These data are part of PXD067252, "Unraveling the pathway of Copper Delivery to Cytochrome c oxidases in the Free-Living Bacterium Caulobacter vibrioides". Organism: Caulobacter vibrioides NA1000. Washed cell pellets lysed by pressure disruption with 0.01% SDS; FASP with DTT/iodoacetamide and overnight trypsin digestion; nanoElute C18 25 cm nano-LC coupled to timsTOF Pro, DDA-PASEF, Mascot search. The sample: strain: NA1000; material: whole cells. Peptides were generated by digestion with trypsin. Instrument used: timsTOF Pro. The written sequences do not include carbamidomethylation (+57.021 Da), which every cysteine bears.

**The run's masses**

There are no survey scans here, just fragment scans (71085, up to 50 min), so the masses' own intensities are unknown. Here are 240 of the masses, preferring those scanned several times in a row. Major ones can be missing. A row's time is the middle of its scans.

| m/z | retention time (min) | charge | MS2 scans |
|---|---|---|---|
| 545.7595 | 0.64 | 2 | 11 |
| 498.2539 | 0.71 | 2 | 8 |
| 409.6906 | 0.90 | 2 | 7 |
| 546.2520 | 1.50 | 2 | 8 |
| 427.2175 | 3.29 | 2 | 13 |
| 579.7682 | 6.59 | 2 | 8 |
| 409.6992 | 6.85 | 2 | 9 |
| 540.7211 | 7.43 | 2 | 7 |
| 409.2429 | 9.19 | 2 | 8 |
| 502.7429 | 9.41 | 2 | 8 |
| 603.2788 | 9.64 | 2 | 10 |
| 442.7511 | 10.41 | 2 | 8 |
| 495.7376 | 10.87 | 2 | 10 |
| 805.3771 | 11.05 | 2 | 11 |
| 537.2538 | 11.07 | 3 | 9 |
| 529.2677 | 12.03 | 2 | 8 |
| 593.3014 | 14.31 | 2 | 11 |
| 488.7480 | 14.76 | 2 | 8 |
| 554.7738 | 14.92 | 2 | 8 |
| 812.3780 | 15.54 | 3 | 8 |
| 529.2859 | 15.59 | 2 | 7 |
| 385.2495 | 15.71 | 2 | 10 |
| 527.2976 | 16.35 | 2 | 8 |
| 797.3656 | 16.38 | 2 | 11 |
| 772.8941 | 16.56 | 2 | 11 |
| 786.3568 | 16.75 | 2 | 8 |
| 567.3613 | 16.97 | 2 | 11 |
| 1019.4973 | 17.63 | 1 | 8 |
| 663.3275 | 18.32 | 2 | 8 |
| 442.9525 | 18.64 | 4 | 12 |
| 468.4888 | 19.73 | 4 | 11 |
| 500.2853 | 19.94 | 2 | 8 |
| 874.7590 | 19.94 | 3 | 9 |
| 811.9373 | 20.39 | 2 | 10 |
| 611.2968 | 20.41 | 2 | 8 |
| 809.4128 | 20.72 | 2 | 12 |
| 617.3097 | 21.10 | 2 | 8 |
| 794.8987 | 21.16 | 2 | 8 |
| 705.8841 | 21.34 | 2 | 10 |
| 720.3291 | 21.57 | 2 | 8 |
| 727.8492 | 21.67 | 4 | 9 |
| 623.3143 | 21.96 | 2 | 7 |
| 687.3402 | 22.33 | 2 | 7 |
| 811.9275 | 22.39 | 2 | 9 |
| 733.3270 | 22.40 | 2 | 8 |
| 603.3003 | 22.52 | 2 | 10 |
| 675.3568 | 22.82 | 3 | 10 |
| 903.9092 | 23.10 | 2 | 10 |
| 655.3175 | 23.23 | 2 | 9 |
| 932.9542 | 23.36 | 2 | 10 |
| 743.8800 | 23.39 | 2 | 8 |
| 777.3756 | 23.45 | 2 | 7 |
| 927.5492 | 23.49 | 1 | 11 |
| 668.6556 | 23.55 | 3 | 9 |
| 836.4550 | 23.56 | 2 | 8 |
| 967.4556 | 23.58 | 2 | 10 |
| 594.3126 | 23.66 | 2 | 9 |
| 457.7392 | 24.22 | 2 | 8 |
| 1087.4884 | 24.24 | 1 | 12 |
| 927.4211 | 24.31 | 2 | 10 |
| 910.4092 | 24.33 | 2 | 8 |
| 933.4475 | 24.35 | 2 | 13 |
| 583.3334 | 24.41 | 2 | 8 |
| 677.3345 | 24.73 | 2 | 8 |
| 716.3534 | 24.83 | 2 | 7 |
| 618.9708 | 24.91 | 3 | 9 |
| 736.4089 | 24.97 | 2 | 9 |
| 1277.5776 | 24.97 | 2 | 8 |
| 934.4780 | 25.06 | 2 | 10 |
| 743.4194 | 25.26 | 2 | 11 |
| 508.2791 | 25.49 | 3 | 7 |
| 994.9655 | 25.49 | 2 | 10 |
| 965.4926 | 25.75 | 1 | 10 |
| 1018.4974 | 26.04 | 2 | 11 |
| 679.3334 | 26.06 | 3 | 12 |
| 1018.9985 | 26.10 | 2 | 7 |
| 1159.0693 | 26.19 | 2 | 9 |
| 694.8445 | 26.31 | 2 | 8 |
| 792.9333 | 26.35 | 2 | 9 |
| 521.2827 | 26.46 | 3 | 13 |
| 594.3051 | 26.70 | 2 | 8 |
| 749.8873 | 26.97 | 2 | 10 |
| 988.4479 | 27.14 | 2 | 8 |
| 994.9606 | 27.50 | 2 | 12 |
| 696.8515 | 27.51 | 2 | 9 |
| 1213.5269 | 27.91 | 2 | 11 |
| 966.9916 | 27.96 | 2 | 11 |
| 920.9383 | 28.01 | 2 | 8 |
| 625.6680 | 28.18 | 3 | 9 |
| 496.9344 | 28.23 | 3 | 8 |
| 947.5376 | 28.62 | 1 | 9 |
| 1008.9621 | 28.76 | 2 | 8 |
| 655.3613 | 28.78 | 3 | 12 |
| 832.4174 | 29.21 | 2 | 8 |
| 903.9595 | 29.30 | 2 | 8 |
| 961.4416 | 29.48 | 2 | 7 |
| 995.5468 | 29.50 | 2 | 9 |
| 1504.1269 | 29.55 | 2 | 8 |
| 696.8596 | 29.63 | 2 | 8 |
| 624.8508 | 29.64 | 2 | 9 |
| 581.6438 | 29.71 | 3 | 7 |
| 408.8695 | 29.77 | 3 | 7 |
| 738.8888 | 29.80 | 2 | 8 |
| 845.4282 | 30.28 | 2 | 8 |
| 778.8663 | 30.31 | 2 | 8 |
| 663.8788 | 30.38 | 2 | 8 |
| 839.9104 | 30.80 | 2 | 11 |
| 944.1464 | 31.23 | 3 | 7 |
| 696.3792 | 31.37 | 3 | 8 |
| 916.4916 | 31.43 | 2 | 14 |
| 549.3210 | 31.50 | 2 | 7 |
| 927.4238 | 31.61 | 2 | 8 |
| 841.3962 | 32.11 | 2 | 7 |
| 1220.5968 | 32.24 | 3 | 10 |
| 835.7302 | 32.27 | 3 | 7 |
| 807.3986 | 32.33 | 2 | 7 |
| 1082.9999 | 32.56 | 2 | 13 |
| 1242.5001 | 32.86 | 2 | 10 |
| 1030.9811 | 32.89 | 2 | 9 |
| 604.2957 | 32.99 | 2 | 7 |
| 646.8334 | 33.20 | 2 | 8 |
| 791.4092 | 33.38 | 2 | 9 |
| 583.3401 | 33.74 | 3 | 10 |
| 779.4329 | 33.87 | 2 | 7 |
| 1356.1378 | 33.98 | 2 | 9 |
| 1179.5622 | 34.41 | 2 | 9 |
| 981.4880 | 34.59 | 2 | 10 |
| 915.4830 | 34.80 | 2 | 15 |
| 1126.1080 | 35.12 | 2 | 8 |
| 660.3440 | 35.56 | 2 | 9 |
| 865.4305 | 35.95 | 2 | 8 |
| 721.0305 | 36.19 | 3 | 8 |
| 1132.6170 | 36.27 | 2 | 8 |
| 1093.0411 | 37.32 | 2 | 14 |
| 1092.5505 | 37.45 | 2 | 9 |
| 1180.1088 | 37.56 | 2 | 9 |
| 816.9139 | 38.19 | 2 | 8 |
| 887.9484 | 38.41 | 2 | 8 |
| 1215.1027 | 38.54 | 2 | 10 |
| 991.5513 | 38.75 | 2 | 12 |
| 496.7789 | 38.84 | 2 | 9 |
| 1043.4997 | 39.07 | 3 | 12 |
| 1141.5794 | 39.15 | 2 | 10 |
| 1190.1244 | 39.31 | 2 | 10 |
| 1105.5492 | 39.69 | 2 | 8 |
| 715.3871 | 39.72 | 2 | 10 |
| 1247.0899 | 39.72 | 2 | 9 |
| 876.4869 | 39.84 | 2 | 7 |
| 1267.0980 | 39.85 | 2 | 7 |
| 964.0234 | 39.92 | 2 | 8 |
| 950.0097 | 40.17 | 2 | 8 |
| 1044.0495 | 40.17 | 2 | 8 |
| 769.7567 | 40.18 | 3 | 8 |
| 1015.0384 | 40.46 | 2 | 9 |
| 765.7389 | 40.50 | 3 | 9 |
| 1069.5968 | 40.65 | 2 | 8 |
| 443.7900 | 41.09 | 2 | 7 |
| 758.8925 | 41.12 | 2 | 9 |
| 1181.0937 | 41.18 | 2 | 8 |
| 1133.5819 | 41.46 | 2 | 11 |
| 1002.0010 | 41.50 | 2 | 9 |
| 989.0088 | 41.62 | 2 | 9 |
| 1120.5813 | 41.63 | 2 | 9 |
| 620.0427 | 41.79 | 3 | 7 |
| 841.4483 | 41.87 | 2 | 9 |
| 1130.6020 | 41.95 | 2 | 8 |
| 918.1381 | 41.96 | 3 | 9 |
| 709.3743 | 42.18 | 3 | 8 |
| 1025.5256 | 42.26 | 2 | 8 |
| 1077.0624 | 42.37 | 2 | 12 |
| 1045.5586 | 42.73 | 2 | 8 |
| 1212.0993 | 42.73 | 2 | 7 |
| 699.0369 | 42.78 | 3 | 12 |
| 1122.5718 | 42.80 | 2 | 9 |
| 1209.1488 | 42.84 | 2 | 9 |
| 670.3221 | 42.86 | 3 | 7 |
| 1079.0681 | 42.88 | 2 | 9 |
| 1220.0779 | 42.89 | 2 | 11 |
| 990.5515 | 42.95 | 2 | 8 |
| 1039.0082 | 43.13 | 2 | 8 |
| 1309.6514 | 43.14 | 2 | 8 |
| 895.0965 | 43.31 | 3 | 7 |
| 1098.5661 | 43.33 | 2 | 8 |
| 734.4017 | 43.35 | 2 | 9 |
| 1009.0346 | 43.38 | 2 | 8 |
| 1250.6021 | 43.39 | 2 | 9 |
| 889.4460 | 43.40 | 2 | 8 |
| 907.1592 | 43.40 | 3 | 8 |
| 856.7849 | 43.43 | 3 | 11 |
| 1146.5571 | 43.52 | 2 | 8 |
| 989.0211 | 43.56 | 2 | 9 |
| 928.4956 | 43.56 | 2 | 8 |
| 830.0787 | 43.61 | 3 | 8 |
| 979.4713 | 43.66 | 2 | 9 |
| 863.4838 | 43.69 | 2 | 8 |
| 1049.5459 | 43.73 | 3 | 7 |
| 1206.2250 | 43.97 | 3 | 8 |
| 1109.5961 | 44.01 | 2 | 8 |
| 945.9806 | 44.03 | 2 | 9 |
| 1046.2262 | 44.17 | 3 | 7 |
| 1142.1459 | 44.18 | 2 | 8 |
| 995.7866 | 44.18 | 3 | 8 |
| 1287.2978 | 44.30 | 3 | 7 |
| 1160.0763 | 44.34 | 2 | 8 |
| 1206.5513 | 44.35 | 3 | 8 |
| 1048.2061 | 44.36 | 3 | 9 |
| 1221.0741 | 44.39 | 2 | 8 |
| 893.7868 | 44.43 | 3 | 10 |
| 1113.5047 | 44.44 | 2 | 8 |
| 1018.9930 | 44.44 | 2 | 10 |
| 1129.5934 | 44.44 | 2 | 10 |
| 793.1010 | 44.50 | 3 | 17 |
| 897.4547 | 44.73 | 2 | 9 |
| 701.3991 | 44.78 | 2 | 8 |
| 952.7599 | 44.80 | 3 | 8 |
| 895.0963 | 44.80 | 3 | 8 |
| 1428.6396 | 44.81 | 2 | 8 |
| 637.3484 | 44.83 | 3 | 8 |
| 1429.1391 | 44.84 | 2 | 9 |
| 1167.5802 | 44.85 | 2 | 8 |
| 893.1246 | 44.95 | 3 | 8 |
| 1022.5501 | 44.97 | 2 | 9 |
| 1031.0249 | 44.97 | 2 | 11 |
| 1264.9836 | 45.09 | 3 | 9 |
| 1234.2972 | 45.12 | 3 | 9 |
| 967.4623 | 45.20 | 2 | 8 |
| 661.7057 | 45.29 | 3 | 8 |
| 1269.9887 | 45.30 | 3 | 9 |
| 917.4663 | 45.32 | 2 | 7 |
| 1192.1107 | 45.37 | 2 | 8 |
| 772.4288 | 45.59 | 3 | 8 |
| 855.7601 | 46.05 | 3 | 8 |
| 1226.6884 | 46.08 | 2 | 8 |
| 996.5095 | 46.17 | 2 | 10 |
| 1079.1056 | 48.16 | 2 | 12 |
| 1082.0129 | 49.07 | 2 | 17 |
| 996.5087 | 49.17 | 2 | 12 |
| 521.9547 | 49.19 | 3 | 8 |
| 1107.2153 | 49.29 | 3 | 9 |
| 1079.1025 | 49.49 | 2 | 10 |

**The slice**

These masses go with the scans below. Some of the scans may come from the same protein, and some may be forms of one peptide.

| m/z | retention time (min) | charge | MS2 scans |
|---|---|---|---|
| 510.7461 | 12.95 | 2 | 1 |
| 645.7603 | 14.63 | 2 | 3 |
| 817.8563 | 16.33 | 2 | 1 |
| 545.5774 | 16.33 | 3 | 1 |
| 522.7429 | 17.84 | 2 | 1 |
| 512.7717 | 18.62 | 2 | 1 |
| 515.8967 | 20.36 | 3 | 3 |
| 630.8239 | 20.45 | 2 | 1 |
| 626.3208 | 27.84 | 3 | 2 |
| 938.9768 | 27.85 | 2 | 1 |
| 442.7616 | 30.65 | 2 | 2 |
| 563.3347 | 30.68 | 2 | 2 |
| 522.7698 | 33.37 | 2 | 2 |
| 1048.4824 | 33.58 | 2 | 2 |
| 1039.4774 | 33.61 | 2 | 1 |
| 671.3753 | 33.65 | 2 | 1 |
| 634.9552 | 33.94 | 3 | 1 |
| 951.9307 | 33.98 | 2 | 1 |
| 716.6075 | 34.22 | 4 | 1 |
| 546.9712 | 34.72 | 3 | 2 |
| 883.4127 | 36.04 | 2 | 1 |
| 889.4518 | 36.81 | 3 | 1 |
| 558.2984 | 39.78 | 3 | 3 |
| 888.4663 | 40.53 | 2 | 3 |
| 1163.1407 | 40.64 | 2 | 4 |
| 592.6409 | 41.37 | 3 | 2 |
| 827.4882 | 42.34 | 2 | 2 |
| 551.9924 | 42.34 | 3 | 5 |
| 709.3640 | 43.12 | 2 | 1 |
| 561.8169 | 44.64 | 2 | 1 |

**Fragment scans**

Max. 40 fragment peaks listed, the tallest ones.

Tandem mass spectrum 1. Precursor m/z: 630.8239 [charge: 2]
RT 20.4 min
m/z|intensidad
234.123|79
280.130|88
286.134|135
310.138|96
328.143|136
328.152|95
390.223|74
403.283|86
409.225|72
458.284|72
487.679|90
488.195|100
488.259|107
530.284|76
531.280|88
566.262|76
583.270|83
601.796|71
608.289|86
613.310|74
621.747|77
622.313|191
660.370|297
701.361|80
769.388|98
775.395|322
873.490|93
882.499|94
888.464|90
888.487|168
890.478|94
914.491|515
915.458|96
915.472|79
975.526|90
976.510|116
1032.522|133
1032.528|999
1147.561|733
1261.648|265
Fragment assignments:
1032.528  y9
1147.561  y10
775.395  y6
660.370  y5
622.313  prec-NH3^2
888.487  y7
286.134  b3
488.259  y8^2
975.526  y8
583.270  b6-H2O
Peptide: LDGSLDEEKVR
Confidence: very strong, 99%

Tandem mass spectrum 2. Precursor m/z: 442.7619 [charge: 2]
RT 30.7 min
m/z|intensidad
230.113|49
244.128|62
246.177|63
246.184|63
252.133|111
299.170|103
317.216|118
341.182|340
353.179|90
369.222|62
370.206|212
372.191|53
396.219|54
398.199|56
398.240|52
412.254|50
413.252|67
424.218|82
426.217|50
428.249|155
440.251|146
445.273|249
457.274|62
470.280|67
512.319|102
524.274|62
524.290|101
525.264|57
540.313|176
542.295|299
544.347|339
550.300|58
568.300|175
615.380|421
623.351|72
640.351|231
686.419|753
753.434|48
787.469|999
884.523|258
Fragment assignments:
787.469  y8
686.419  y7
615.380  y6
341.182  b4
544.347  y5
884.523  prec
445.273  y4
370.206  AAVQ internal
540.313  a6
568.300  b6
428.249  y4-NH3
440.251  b5
317.216  y3
252.133  b3-H2O
299.170  AVQ internal
246.184  y2
244.128  TAA internal
550.300  b6-H2O
398.240  VQAV internal
412.254  a5
Peptide: PTAAVQAVK
Confidence: very strong, 99%

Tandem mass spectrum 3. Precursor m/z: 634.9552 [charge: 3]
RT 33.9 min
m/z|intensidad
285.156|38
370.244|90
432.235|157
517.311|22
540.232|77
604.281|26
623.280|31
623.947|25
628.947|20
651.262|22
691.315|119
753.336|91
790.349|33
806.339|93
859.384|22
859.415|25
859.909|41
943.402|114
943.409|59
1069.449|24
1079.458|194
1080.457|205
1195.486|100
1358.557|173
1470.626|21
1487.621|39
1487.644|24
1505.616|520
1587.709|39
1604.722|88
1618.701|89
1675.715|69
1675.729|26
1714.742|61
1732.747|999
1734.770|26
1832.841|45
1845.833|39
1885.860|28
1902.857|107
Fragment assignments:
1732.747  y15
1505.616  y12
1080.457  y9
1358.557  y11
432.235  y3
691.315  y6
943.402  y8
1902.857  prec
1195.486  y10
806.339  y7
1618.701  y13
1714.742  y15-H2O
1845.833  y16
1487.621  y12-H2O
285.156  b4
604.281  y5
1675.729  y14
628.947  prec-H2O^3
Peptide: GIGGIFYDHHDSGDWAR
Confidence: very strong, 99%

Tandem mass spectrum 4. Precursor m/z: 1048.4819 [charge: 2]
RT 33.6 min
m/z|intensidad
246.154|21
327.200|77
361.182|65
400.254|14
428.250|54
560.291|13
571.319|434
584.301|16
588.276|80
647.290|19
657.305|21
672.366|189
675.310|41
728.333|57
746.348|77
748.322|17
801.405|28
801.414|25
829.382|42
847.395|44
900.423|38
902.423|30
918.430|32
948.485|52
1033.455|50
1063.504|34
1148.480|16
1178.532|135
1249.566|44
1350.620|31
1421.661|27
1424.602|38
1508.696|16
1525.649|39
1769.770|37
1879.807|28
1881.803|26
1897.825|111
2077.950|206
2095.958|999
Fragment assignments:
2095.958  prec
571.319  y5
672.366  y6
1178.532  y10
1897.825  y17
588.276  b5
327.200  b3
746.348  b7
361.182  y3
728.333  b7-H2O
428.250  b4
948.485  y8
1033.455  b10
847.395  b8
1249.566  y11
829.382  b8-H2O
675.310  b6
1525.649  b14
1424.602  b13
900.423  b9-H2O
1769.770  y16
1063.504  y9
918.430  b9
1350.620  y12
1879.807  y17-H2O
1421.661  y13
801.414  y7
657.305  b6-H2O
246.154  y2
1508.696  y14
1148.480  b11
400.254  a4
Peptide: VVQTCSATADDFETPIDAR
Confidence: very strong, 99%

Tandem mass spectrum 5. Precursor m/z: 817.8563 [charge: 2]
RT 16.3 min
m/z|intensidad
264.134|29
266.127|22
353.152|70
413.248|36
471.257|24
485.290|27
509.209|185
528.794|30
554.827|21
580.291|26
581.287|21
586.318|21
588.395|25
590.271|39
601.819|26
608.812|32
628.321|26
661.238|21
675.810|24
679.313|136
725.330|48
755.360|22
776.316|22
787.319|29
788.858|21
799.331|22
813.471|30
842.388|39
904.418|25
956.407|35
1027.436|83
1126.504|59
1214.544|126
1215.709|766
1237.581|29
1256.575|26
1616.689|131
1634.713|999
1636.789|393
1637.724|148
Fragment assignments:
1634.713  prec
509.209  b5
679.313  b7
1027.436  y8
1126.504  y9
590.271  b6-H2O
956.407  y7
776.316  y6-NH3
Peptide: ADGHQVAYGTCYHR
Confidence: strong, 90%

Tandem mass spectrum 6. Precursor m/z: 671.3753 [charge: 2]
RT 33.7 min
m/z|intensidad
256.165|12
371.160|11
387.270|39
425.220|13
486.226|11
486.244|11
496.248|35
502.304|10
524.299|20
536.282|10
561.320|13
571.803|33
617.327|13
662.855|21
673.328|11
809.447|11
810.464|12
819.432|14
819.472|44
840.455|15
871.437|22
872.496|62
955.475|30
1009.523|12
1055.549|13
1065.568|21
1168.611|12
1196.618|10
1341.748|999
Fragment assignments:
1341.748  prec
872.496  y7
387.270  y3
955.475  b9
662.855  prec-NH3^2
840.455  b8
617.327  y5
1168.611  y10-NH3
256.165  b3
502.304  y4
Peptide: GVVVDVRDDVLR
Confidence: strong, 90%
Probably co-isolated: TVADHPVVVFMK, 2+, precursor 671.86. Ions: y3 425.220, b8 819.432, y7 819.472, b10 1065.568

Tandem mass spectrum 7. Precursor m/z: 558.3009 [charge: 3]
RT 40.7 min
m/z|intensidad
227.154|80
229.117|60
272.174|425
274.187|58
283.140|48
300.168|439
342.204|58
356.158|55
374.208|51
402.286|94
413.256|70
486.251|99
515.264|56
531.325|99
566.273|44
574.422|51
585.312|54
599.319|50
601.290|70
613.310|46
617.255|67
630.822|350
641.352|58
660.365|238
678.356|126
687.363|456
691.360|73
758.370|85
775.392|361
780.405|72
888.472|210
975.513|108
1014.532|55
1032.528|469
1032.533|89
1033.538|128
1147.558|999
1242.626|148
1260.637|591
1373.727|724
Compared with scan 1, this peptide measures about 412.25 Da heavier. The peaks in common include scan 1's y5, y6, y7, y8, y9 and y10.
Fragment assignments:
1147.558  y10
1373.727  y12
1260.637  y11
687.363  y12^2
300.168  b2
272.174  a2
775.392  y6
630.822  y11^2
660.365  y5
888.472  y7
1242.626  y11-H2O
678.356  y12-H2O^2
975.513  y8
531.325  y4
402.286  y3
1032.533  y9
758.370  y6-NH3
691.360  b12-H2O^2
780.405  y13^2
413.256  b3
229.117  LD internal
342.204  LLD internal
274.187  y2
1014.532  y9-H2O
Peptide: LWLLDGSLDEEKVR
Confidence: very strong, 99%

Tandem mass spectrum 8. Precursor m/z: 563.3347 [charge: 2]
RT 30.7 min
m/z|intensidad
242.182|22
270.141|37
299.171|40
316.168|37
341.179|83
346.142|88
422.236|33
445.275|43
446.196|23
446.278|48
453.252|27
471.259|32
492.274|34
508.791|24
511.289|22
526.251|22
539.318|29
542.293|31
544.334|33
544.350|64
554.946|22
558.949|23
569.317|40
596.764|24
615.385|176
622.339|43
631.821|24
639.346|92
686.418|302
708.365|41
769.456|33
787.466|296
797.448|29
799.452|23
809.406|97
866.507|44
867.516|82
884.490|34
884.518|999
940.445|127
Relative to scan 2, this peptide measures about 241.15 Da heavier. The peaks in common include that scan's y4, y5, y6, y7 and y8.
Fragment assignments:
884.518  y9
686.418  y7
787.466  y8
615.385  y6
341.179  PTAA internal
544.350  y5
866.507  y9-H2O
445.275  y4
299.171  AVQ internal
769.456  y8-H2O
422.236  b5-H2O
511.289  b6
Peptide: AGLPTAAVQAVK
Confidence: very strong, 99%

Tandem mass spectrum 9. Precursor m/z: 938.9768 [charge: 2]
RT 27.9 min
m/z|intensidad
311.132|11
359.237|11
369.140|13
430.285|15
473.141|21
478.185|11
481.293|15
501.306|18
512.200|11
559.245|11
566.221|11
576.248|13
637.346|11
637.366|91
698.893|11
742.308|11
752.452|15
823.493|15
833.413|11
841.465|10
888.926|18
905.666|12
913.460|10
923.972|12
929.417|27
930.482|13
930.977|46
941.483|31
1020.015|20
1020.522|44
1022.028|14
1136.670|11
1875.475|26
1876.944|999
Fragment assignments:
637.366  y12^2
473.141  b5-H2O
501.306  y5
430.285  y4
930.482  prec-NH3^2
359.237  y3
1136.670  y11
Peptide: GGSECIHSNLAIHAAIAR
Confidence: weak, 60%
Other possibilities: GGSECIHSNLALHAAIAR (very weak, 30%)

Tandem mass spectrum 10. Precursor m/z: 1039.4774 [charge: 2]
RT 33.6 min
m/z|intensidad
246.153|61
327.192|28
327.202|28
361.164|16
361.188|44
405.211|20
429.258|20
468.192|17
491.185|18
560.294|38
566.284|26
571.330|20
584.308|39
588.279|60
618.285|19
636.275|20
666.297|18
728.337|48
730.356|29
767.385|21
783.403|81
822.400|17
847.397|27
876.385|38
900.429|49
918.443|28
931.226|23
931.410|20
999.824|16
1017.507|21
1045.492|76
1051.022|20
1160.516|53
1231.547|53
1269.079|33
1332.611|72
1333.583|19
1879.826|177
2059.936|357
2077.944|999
Against scan 4, this peptide measures about 18.01 Da lighter. The peaks in common include that scan's b3, b5, b8, b9, y2, y3 and y5. Shifted by that mass: that scan's y7 to 783.403, y9 to 1045.492, y10 to 1160.516, y11 to 1231.547, y12 to 1332.611.
Fragment assignments:
2077.944  prec
1879.826  y17
783.403  y7
1045.492  y9
1332.611  y12
246.153  y2
588.279  b5
1160.516  y10
1231.547  y11
900.429  b9-H2O
728.337  b7-H2O
361.188  y3
876.385  y16^2
327.202  b3
918.443  b9
847.397  b8
571.330  y5
931.410  y17-H2O^2
Peptide: VVQTCSATADDFET[Dehydrated]PIDAR
Confidence: weak, 55%
Other possibilities: VVQTCSATADDFE[Dehydrated]TPIDAR (very weak, 25%); VVQTCSATADD[Dehydrated]FETPIDAR (very weak, 5%)

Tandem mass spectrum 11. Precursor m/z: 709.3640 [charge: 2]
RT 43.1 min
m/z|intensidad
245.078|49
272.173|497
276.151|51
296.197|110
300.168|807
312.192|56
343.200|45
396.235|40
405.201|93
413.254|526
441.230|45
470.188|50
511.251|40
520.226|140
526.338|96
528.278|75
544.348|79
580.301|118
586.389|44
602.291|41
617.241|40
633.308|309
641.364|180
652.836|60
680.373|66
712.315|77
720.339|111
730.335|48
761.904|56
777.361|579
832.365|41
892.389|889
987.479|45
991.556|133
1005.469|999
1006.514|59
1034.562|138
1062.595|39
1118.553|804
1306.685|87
Relative to scan 7, the neutral mass is about 255.17 Da lighter. The peaks in common include that scan's b2 and b3. Moved by the same mass: scan 7's y4 to 276.151 (y2 here), y5 to 405.201 (y3 here), y6 to 520.226 (y4 here), y7 to 633.308 (y5 here), y8 to 720.339 (y6 here).
Fragment assignments:
1005.469  y9
892.389  y8
300.168  b2
1118.553  y10
777.361  y7
413.254  b3
272.173  a2
633.308  y5
641.364  b5
520.226  y4
720.339  y6
526.338  b4
405.201  y3
528.278  WLLD internal
680.373  b6-H2O
276.151  y2
245.078  DE internal
Peptide: LWLLDGSLDEEK
Confidence: very strong, 99%

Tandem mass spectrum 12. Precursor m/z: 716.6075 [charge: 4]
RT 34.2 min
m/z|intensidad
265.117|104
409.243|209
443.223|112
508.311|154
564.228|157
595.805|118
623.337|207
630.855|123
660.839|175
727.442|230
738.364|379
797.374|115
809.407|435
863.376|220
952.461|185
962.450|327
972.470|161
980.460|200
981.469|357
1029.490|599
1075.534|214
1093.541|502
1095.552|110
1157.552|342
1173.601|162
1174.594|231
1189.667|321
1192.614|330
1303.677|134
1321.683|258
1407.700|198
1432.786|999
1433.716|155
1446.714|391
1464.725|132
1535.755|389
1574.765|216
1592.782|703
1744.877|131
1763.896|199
Fragment assignments: none
Peptide: unknown
Seems to contain ions of: EYVGHGHTVIVQSGAGLGAGYADDVYVK, 4+, precursor 716.36. Ions: y3 409.243, y4 508.311, y5 623.337, y6 738.364, y7 809.407, y8 972.470, b9 980.460, y9 1029.490, b10 1093.541, y11 1157.552, b11 1192.614, b13 1407.700, b14 1464.725, b15 1535.755, b16 1592.782

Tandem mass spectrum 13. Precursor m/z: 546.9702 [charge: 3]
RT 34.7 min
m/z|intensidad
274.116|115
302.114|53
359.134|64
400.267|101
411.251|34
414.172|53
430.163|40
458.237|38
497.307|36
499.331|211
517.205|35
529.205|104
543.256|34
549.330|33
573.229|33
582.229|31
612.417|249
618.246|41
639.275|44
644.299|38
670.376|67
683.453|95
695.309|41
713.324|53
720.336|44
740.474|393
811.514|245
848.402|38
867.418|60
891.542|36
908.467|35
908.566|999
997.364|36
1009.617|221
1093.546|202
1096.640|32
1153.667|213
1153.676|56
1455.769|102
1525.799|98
Fragment assignments:
908.566  y9
740.474  y7
612.417  y5
811.514  y8
1009.617  y10
1153.667  y12
499.331  y4
274.116  DW-CO internal
400.267  y3
1525.799  y15
683.453  y6
670.376  y13^2
359.134  DWG internal
302.114  DW internal
713.324  b7-H2O
891.542  y9-NH3
543.256  b5
1096.640  y11
Peptide: LADWGSTPAGALVRPK
Confidence: very strong, 99%

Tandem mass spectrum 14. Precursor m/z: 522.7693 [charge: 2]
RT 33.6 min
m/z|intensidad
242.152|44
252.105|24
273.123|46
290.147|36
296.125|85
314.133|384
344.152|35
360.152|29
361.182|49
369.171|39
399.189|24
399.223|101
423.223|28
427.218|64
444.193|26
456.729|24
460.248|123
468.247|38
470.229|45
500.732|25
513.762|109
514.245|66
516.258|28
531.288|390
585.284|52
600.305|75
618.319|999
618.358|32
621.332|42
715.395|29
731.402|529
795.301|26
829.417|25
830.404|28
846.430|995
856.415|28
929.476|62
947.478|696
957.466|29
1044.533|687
Fragment assignments:
618.319  y6
846.430  y8
947.478  y9
1044.533  prec
731.402  y7
531.288  y5
314.133  b3
460.248  y4
513.762  prec-H2O^2
399.223  a4
296.125  b3-H2O
600.305  y6-H2O
514.245  b5
427.218  b4
929.476  y9-H2O
585.284  b6
361.182  y3
273.123  y2-NH3
290.147  y2
344.152  y3-NH3
Peptide: PTDLSAVADR
Confidence: very strong, 99%

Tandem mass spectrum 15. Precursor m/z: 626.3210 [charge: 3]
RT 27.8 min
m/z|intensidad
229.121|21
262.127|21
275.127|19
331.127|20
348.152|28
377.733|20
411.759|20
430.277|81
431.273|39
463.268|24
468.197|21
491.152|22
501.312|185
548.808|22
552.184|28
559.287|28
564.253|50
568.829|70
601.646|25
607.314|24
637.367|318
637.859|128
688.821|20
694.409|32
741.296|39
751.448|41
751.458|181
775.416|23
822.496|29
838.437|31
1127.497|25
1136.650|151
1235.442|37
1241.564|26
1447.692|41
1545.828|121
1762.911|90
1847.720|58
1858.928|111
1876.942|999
Fragment assignments:
1876.942  prec
637.367  y12^2
501.312  y5
751.458  y7
1136.650  y11
1762.911  y16
430.277  y4
568.829  y11^2
1447.692  b14
741.296  b7
838.437  y15^2
822.496  y8
607.314  y17^3
491.152  b5
688.821  b13^2
331.127  b4
Peptide: GGSECIHSNLAIHAAIAR
Confidence: moderate, 65%
Other possibilities: GGSECIHSNLALHAAIAR (very weak, 30%)

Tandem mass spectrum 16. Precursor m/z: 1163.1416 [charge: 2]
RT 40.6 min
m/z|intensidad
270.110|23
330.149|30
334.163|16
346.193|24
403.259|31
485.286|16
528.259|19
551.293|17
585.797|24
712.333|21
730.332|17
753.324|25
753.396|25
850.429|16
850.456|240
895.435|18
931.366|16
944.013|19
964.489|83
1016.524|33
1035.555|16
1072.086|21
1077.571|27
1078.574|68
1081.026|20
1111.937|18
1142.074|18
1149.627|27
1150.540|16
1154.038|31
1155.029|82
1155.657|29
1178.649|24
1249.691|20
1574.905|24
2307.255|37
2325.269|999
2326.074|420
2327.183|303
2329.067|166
Fragment assignments:
2325.269  prec
850.456  y9
964.489  y10
1149.627  b13
1077.571  y11
753.396  y8
551.293  b7-H2O
1035.555  y22^2
Peptide: IAAGQAGPLGEALVLNPPGAGPQAR
Confidence: strong, 90%

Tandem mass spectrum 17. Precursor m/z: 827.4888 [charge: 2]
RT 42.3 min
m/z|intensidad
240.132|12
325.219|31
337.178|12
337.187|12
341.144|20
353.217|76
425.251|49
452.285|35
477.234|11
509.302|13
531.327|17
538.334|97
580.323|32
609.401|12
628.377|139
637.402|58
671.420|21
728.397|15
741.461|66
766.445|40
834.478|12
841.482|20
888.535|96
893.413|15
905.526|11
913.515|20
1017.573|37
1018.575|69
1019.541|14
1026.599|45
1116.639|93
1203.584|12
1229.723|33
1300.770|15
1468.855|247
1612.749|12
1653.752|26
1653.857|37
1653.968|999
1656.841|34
Fragment assignments:
1653.968  prec
1468.855  y14
628.377  y6
538.334  b6
888.535  y8
1116.639  y10
353.217  PAAI internal
741.461  y7
637.402  b7
425.251  b5
1026.599  b10
766.445  b8
1017.573  y9
452.285  PAAIV internal
1229.723  y11
913.515  b9
531.327  y5
1300.770  y12
337.187  b4-NH3
Peptide: GKPAAIVEFLPGLSVR
Confidence: very strong, 99%

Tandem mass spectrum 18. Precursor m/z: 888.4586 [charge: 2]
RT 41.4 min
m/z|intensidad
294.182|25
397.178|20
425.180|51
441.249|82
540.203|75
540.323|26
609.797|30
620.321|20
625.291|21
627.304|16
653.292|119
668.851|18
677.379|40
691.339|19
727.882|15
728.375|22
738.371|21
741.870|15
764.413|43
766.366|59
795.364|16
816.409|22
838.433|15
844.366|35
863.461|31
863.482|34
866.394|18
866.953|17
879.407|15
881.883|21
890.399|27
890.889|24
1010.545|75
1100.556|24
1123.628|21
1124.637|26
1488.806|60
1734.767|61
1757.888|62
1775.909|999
Fragment assignments:
1775.909  prec
653.292  b6
441.249  y3
1010.545  y8
540.203  b5
1488.806  y12
766.366  b7
425.180  b4
764.413  y6
677.379  y5
863.482  y7
609.797  b11-H2O^2
1124.637  y9 M+1
540.323  y4
294.182  y2
1123.628  y9
625.291  a6
741.870  b13^2
Peptide: TGEHDLIFVSHVFFK
Confidence: very strong, 99%

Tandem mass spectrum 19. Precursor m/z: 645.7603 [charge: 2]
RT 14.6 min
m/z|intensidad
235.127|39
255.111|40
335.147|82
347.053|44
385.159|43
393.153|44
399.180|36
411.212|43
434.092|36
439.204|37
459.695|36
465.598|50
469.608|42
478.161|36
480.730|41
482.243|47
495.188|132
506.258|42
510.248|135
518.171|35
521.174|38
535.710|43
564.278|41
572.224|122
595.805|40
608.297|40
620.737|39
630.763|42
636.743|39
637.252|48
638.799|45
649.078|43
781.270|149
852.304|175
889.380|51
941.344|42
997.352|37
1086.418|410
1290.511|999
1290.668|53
Fragment assignments:
1290.511  prec
1086.418  y10
852.304  y8
781.270  y7
510.248  b5
495.188  y9^2
572.224  y11^2
335.147  y2
637.252  prec-NH3^2
411.212  a4
636.743  prec-H2O^2
439.204  b4
Peptide: FGPHAGGCGDCR
Confidence: very strong, 99%

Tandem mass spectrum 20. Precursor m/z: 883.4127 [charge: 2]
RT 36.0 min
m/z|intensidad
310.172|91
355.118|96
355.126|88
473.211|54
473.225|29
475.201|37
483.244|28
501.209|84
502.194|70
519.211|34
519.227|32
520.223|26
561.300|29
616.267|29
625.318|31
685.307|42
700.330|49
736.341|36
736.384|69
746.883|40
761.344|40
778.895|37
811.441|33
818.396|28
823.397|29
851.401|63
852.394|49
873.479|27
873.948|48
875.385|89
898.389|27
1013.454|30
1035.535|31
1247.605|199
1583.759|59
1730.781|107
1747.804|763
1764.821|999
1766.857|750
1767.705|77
Fragment assignments:
1247.605  y11
310.172  y2
355.126  b3-NH3
501.209  b4-H2O
502.194  b4-NH3
736.384  y6
851.401  y7
519.227  b4
1035.535  y9
616.267  b5
898.389  b8-NH3
Peptide: QQDFPDAIDFHAAYK
Confidence: strong, 90%

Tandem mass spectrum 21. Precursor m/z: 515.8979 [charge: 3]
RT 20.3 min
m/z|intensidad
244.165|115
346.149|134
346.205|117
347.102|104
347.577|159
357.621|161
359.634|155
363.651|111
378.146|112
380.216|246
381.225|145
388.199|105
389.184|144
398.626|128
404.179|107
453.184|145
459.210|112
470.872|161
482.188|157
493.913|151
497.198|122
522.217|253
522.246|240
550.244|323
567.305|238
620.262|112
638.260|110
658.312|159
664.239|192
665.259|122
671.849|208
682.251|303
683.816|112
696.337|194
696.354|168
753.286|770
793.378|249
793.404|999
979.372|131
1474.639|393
Fragment assignments:
793.404  y6
753.286  b6
1474.639  y11
550.244  PEWH internal
522.217  DKYD internal
567.305  y4
381.225  y3
244.165  y2
638.260  b5
388.199  y6-H2O^2
347.102  b3
Peptide: ACDKYDPEWHPK
Confidence: very strong, 99%

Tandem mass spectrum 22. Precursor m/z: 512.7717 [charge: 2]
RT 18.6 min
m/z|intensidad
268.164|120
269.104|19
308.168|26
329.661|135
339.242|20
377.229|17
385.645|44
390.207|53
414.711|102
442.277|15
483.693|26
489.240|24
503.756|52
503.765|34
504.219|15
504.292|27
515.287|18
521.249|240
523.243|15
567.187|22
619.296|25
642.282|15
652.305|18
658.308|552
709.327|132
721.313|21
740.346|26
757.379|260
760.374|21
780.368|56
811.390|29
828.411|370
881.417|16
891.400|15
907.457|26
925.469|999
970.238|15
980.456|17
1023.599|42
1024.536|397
Fragment assignments:
925.469  y8
658.308  y5
1024.536  prec
828.411  y7
757.379  y6
521.249  y4
329.661  y5^2
268.164  b3
414.711  y7^2
390.207  y3
503.765  prec-H2O^2
811.390  y7-NH3
504.292  b5
740.346  y6-NH3
907.457  y8-H2O
269.104  HM internal
504.219  y4-NH3
Peptide: VPAVHMNTR
Confidence: very strong, 99%

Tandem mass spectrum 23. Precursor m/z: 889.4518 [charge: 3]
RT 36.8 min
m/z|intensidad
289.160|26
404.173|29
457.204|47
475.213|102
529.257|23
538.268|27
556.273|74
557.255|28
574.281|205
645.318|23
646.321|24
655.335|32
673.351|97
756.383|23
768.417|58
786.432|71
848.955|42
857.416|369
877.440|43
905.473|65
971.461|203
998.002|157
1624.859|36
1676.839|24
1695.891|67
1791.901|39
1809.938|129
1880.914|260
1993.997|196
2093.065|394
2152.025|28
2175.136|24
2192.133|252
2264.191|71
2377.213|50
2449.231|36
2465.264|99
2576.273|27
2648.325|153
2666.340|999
Fragment assignments:
2666.340  prec
2093.065  y19
857.416  y8
1880.914  y17
2192.133  y20
574.281  b6
971.461  y9
1993.997  y18
1809.938  b17
475.213  b5
673.351  b7
556.273  b6-H2O
786.432  b8
1695.891  b16
905.473  b17^2
768.417  b8-H2O
2377.213  y22
457.204  b5-H2O
1791.901  b17-H2O
1624.859  b15
655.335  b7-H2O
404.173  b4
557.255  b6-NH3
289.160  y2
646.321  y6
756.383  b14^2
Peptide: TTSNAVVLPDRLEDIANPNSQAANR
Confidence: very strong, 99%

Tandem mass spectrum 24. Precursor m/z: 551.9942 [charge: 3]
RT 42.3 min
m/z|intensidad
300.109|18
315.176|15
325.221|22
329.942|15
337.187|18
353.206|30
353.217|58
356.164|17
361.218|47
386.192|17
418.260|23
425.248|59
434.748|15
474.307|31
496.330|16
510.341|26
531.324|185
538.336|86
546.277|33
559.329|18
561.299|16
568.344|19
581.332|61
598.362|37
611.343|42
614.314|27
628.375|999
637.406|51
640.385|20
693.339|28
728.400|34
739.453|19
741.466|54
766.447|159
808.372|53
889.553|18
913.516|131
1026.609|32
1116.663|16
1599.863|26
Same neutral mass as scan 17, at another charge and at about the same time. Recurring here: scan 17's b7, b8, b9, b10, y5, y6, y7 and y10.
Fragment assignments:
628.375  y6
531.324  y5
766.447  b8
913.516  b9
538.336  b6
581.332  PAAIVE internal
425.248  b5
353.217  PAAI internal
741.466  y7
637.406  b7
361.218  y3
611.343  y6-NH3
1026.609  b10
474.307  y4
510.341  a6
337.187  b4-NH3
1116.663  y10
Peptide: GKPAAIVEFLPGLSVR
Confidence: very strong, 99%

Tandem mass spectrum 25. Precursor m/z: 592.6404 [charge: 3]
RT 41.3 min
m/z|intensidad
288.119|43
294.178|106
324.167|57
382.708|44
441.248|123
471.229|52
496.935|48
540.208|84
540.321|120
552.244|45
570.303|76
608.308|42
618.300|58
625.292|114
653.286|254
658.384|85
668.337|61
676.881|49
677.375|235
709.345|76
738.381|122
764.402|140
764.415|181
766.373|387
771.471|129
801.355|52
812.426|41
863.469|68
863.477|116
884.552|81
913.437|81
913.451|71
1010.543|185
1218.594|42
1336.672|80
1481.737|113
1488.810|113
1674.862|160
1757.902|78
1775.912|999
The same neutral mass as scan 18, at another charge and at about the same time. Shared peaks include that scan's y2, y3, y4, y5, y6, y7, y8 and y12.
Fragment assignments:
1775.912  prec
766.373  b7
653.286  b6
677.375  y5
1010.543  y8
764.415  y6
1674.862  y14
441.248  y3
738.381  a7
540.321  y4
863.477  y7
625.292  a6
1488.810  y12
294.178  y2
540.208  b5
913.437  b8
668.337  b12^2
324.167  VSH internal
496.935  y12^3
382.708  y6^2
288.119  b3
1218.594  b11-H2O
Peptide: TGEHDLIFVSHVFFK
Confidence: very strong, 99%

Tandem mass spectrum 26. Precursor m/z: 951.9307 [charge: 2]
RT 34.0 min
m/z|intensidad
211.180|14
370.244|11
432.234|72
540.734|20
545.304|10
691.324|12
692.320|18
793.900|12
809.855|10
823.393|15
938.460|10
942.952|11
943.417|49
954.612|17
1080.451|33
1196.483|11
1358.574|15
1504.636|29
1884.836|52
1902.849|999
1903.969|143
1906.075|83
The same neutral mass as scan 3, in a different charge state and at about the same time. Recurring here: that scan's y3, y6, y8, y9 and y11.
Fragment assignments:
1902.849  prec
432.234  y3
943.417  y8
1080.451  y9
540.734  y9^2
823.393  b8
1358.574  y11
691.324  y6
809.855  y13^2
545.304  b6
Peptide: GIGGIFYDHHDSGDWAR
Confidence: strong, 90%

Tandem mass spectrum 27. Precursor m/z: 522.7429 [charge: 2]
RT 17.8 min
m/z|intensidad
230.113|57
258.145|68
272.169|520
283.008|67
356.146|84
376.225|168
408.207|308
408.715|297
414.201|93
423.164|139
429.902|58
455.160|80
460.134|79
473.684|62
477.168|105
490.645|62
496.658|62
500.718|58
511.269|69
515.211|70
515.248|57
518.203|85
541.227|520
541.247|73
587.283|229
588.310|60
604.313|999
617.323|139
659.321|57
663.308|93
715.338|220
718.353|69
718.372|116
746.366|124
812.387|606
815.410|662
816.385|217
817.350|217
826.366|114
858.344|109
Fragment assignments:
812.387  y8
272.169  y2
541.227  PGAAED internal
587.283  y5
715.338  y7
Peptide: TMPGAAEDPR
Confidence: strong, 90%

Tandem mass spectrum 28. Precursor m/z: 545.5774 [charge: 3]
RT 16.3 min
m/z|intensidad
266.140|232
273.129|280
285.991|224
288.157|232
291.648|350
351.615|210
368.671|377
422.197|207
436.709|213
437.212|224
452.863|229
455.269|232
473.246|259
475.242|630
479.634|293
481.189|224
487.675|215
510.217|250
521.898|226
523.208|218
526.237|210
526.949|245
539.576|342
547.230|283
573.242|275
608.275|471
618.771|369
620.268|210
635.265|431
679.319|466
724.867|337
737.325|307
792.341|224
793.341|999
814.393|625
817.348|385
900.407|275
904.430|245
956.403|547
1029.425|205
Fragment assignments:
793.341  y6
475.242  y3
956.403  y7
608.275  b6
679.319  b7
635.265  y4
368.671  y5^2
618.771  y10-H2O^2
539.576  prec-H2O^3
521.898  y13^3
Peptide: ADGHQVAYGTCYHR
Confidence: strong, 90%

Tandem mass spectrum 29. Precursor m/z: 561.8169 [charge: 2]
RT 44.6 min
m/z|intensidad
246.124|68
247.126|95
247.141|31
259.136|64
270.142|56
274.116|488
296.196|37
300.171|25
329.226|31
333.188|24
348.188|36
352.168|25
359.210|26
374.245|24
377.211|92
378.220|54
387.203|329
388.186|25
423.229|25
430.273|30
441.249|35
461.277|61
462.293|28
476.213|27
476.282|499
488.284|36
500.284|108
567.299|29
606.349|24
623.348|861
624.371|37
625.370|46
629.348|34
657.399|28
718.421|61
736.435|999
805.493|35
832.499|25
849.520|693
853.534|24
Fragment assignments:
736.435  y6
623.348  y5
849.520  y7
476.282  y4
274.116  b2
387.203  b3
500.284  b4
377.211  y3
246.124  a2
259.136  y2-NH3
461.277  LFVT internal
718.421  y6-H2O
348.188  FVT internal
629.348  b5-H2O
247.141  FV internal
359.210  a3
300.171  WL internal
832.499  y7-NH3
374.245  LLF internal
Peptide: SWLLFVTTR
Confidence: very strong, 99%

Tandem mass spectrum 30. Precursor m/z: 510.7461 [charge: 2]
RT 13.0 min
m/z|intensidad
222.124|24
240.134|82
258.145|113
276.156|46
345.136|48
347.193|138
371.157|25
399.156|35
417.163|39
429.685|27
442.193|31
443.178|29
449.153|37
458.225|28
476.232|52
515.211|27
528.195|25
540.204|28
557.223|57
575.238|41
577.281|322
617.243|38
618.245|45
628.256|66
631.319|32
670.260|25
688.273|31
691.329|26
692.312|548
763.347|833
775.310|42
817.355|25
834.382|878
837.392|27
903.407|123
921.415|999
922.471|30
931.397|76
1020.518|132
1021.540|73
Fragment assignments:
921.415  y9
834.382  y8
763.347  y7
692.312  y6
577.281  y5
347.193  y3
903.407  y9-H2O
258.145  b3
240.134  b3-H2O
476.232  y4
276.156  y2
417.163  ADTE internal
458.225  y4-H2O
817.355  y8-NH3
Peptide: VSAADTEAEK
Confidence: very strong, 99%

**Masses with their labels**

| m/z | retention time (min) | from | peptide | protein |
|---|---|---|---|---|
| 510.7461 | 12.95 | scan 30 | VSAADTEAEK | Uncharacterized protein (A0A0H3C8L3) |
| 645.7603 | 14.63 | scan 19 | FGPHAGGCGDCR | Glucosylceramidase (A0A0H3C8X1) |
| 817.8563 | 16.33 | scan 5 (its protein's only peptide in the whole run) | ADGHQVAYGTCYHR | Lipoprotein (A0A0H3CAA7) (rests on one peptide) |
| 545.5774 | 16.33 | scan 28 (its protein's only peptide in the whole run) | ADGHQVAYGTCYHR | Lipoprotein (A0A0H3CAA7) (rests on one peptide) |
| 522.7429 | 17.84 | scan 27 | TMPGAAEDPR | hemF |
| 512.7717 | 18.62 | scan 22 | VPAVHMNTR | hemF |
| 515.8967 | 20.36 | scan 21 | ACDKYDPEWHPK | hemF |
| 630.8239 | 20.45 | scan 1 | LDGSLDEEKVR | Uncharacterized protein (A0A0H3C8L3) |
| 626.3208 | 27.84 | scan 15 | GGSECIHSNLAIHAAIAR (I or L uncertain) | proA |
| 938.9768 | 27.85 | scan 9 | GGSECIHSNLAIHAAIAR (I or L uncertain) | proA |
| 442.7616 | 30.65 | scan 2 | PTAAVQAVK | proA |
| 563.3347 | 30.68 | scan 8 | AGLPTAAVQAVK | proA |
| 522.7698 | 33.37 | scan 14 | PTDLSAVADR | Cysteine desulfhydrase/selenocysteine lyase (A0A0H3CDL2) |
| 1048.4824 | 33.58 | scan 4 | VVQTCSATADDFETPIDAR | DNA-binding protein (A0A0H3C6I2) |
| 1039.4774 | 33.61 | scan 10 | VVQTCSATADDFET[Dehydrated]PIDAR (site uncertain) | DNA-binding protein (A0A0H3C6I2) |
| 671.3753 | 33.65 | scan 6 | GVVVDVRDDVLR | Cysteine desulfhydrase/selenocysteine lyase (A0A0H3CDL2) |
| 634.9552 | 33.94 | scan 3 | GIGGIFYDHHDSGDWAR | hemF |
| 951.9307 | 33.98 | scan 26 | GIGGIFYDHHDSGDWAR | hemF |
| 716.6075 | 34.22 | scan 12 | unlabelled | - |
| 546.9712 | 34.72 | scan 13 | LADWGSTPAGALVRPK | thrB |
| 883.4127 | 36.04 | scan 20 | QQDFPDAIDFHAAYK | hemF |
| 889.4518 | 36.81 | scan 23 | TTSNAVVLPDRLEDIANPNSQAANR | Uncharacterized protein (A0A0H3C8L3) |
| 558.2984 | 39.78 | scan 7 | LWLLDGSLDEEKVR | Uncharacterized protein (A0A0H3C8L3) |
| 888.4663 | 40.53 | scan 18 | TGEHDLIFVSHVFFK | Cysteine desulfhydrase/selenocysteine lyase (A0A0H3CDL2) |
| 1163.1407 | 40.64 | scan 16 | IAAGQAGPLGEALVLNPPGAGPQAR | Cysteine desulfhydrase/selenocysteine lyase (A0A0H3CDL2) |
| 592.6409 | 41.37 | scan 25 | TGEHDLIFVSHVFFK | Cysteine desulfhydrase/selenocysteine lyase (A0A0H3CDL2) |
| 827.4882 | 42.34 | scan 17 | GKPAAIVEFLPGLSVR | thrB |
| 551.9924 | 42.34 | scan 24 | GKPAAIVEFLPGLSVR | thrB |
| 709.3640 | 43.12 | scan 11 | LWLLDGSLDEEK | Uncharacterized protein (A0A0H3C8L3) |
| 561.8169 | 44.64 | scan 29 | SWLLFVTTR | Uncharacterized protein (A0A0H3C8L3) |

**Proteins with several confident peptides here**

- Scans 1, 7, 11, 23, 29 and 30: 6 peptides of Uncharacterized protein (CCNA_01084, A0A0H3C8L3). These scans cover residues 116-125, 141-165, 211-219 and 363-376 of its 411 residues.
- Scans 2, 8, 9 and 15: 3 peptides of Gamma-glutamyl phosphate reductase (proA, Q9A2X6). These scans cover residues 143-160 and 165-176 of its 413 residues.
- Scans 3, 20, 21, 22, 26 and 27: 5 peptides of Oxygen-dependent coproporphyrinogen-III oxidase (hemF, B8GZX1). These scans cover residues 92-101, 118-126, 150-164, 166-177 and 196-212 of its 290 residues.
- Scans 6, 14, 16, 18 and 25: 4 peptides of Cysteine desulfhydrase/selenocysteine lyase (CCNA_02979, A0A0H3CDL2). These scans cover residues 157-171, 205-214, 317-341 and 361-372 of its 394 residues.
- Scans 13, 17 and 24: 2 peptides of Homoserine kinase (thrB, B8H4W6). These scans cover residues 96-111 and 282-297 of its 317 residues.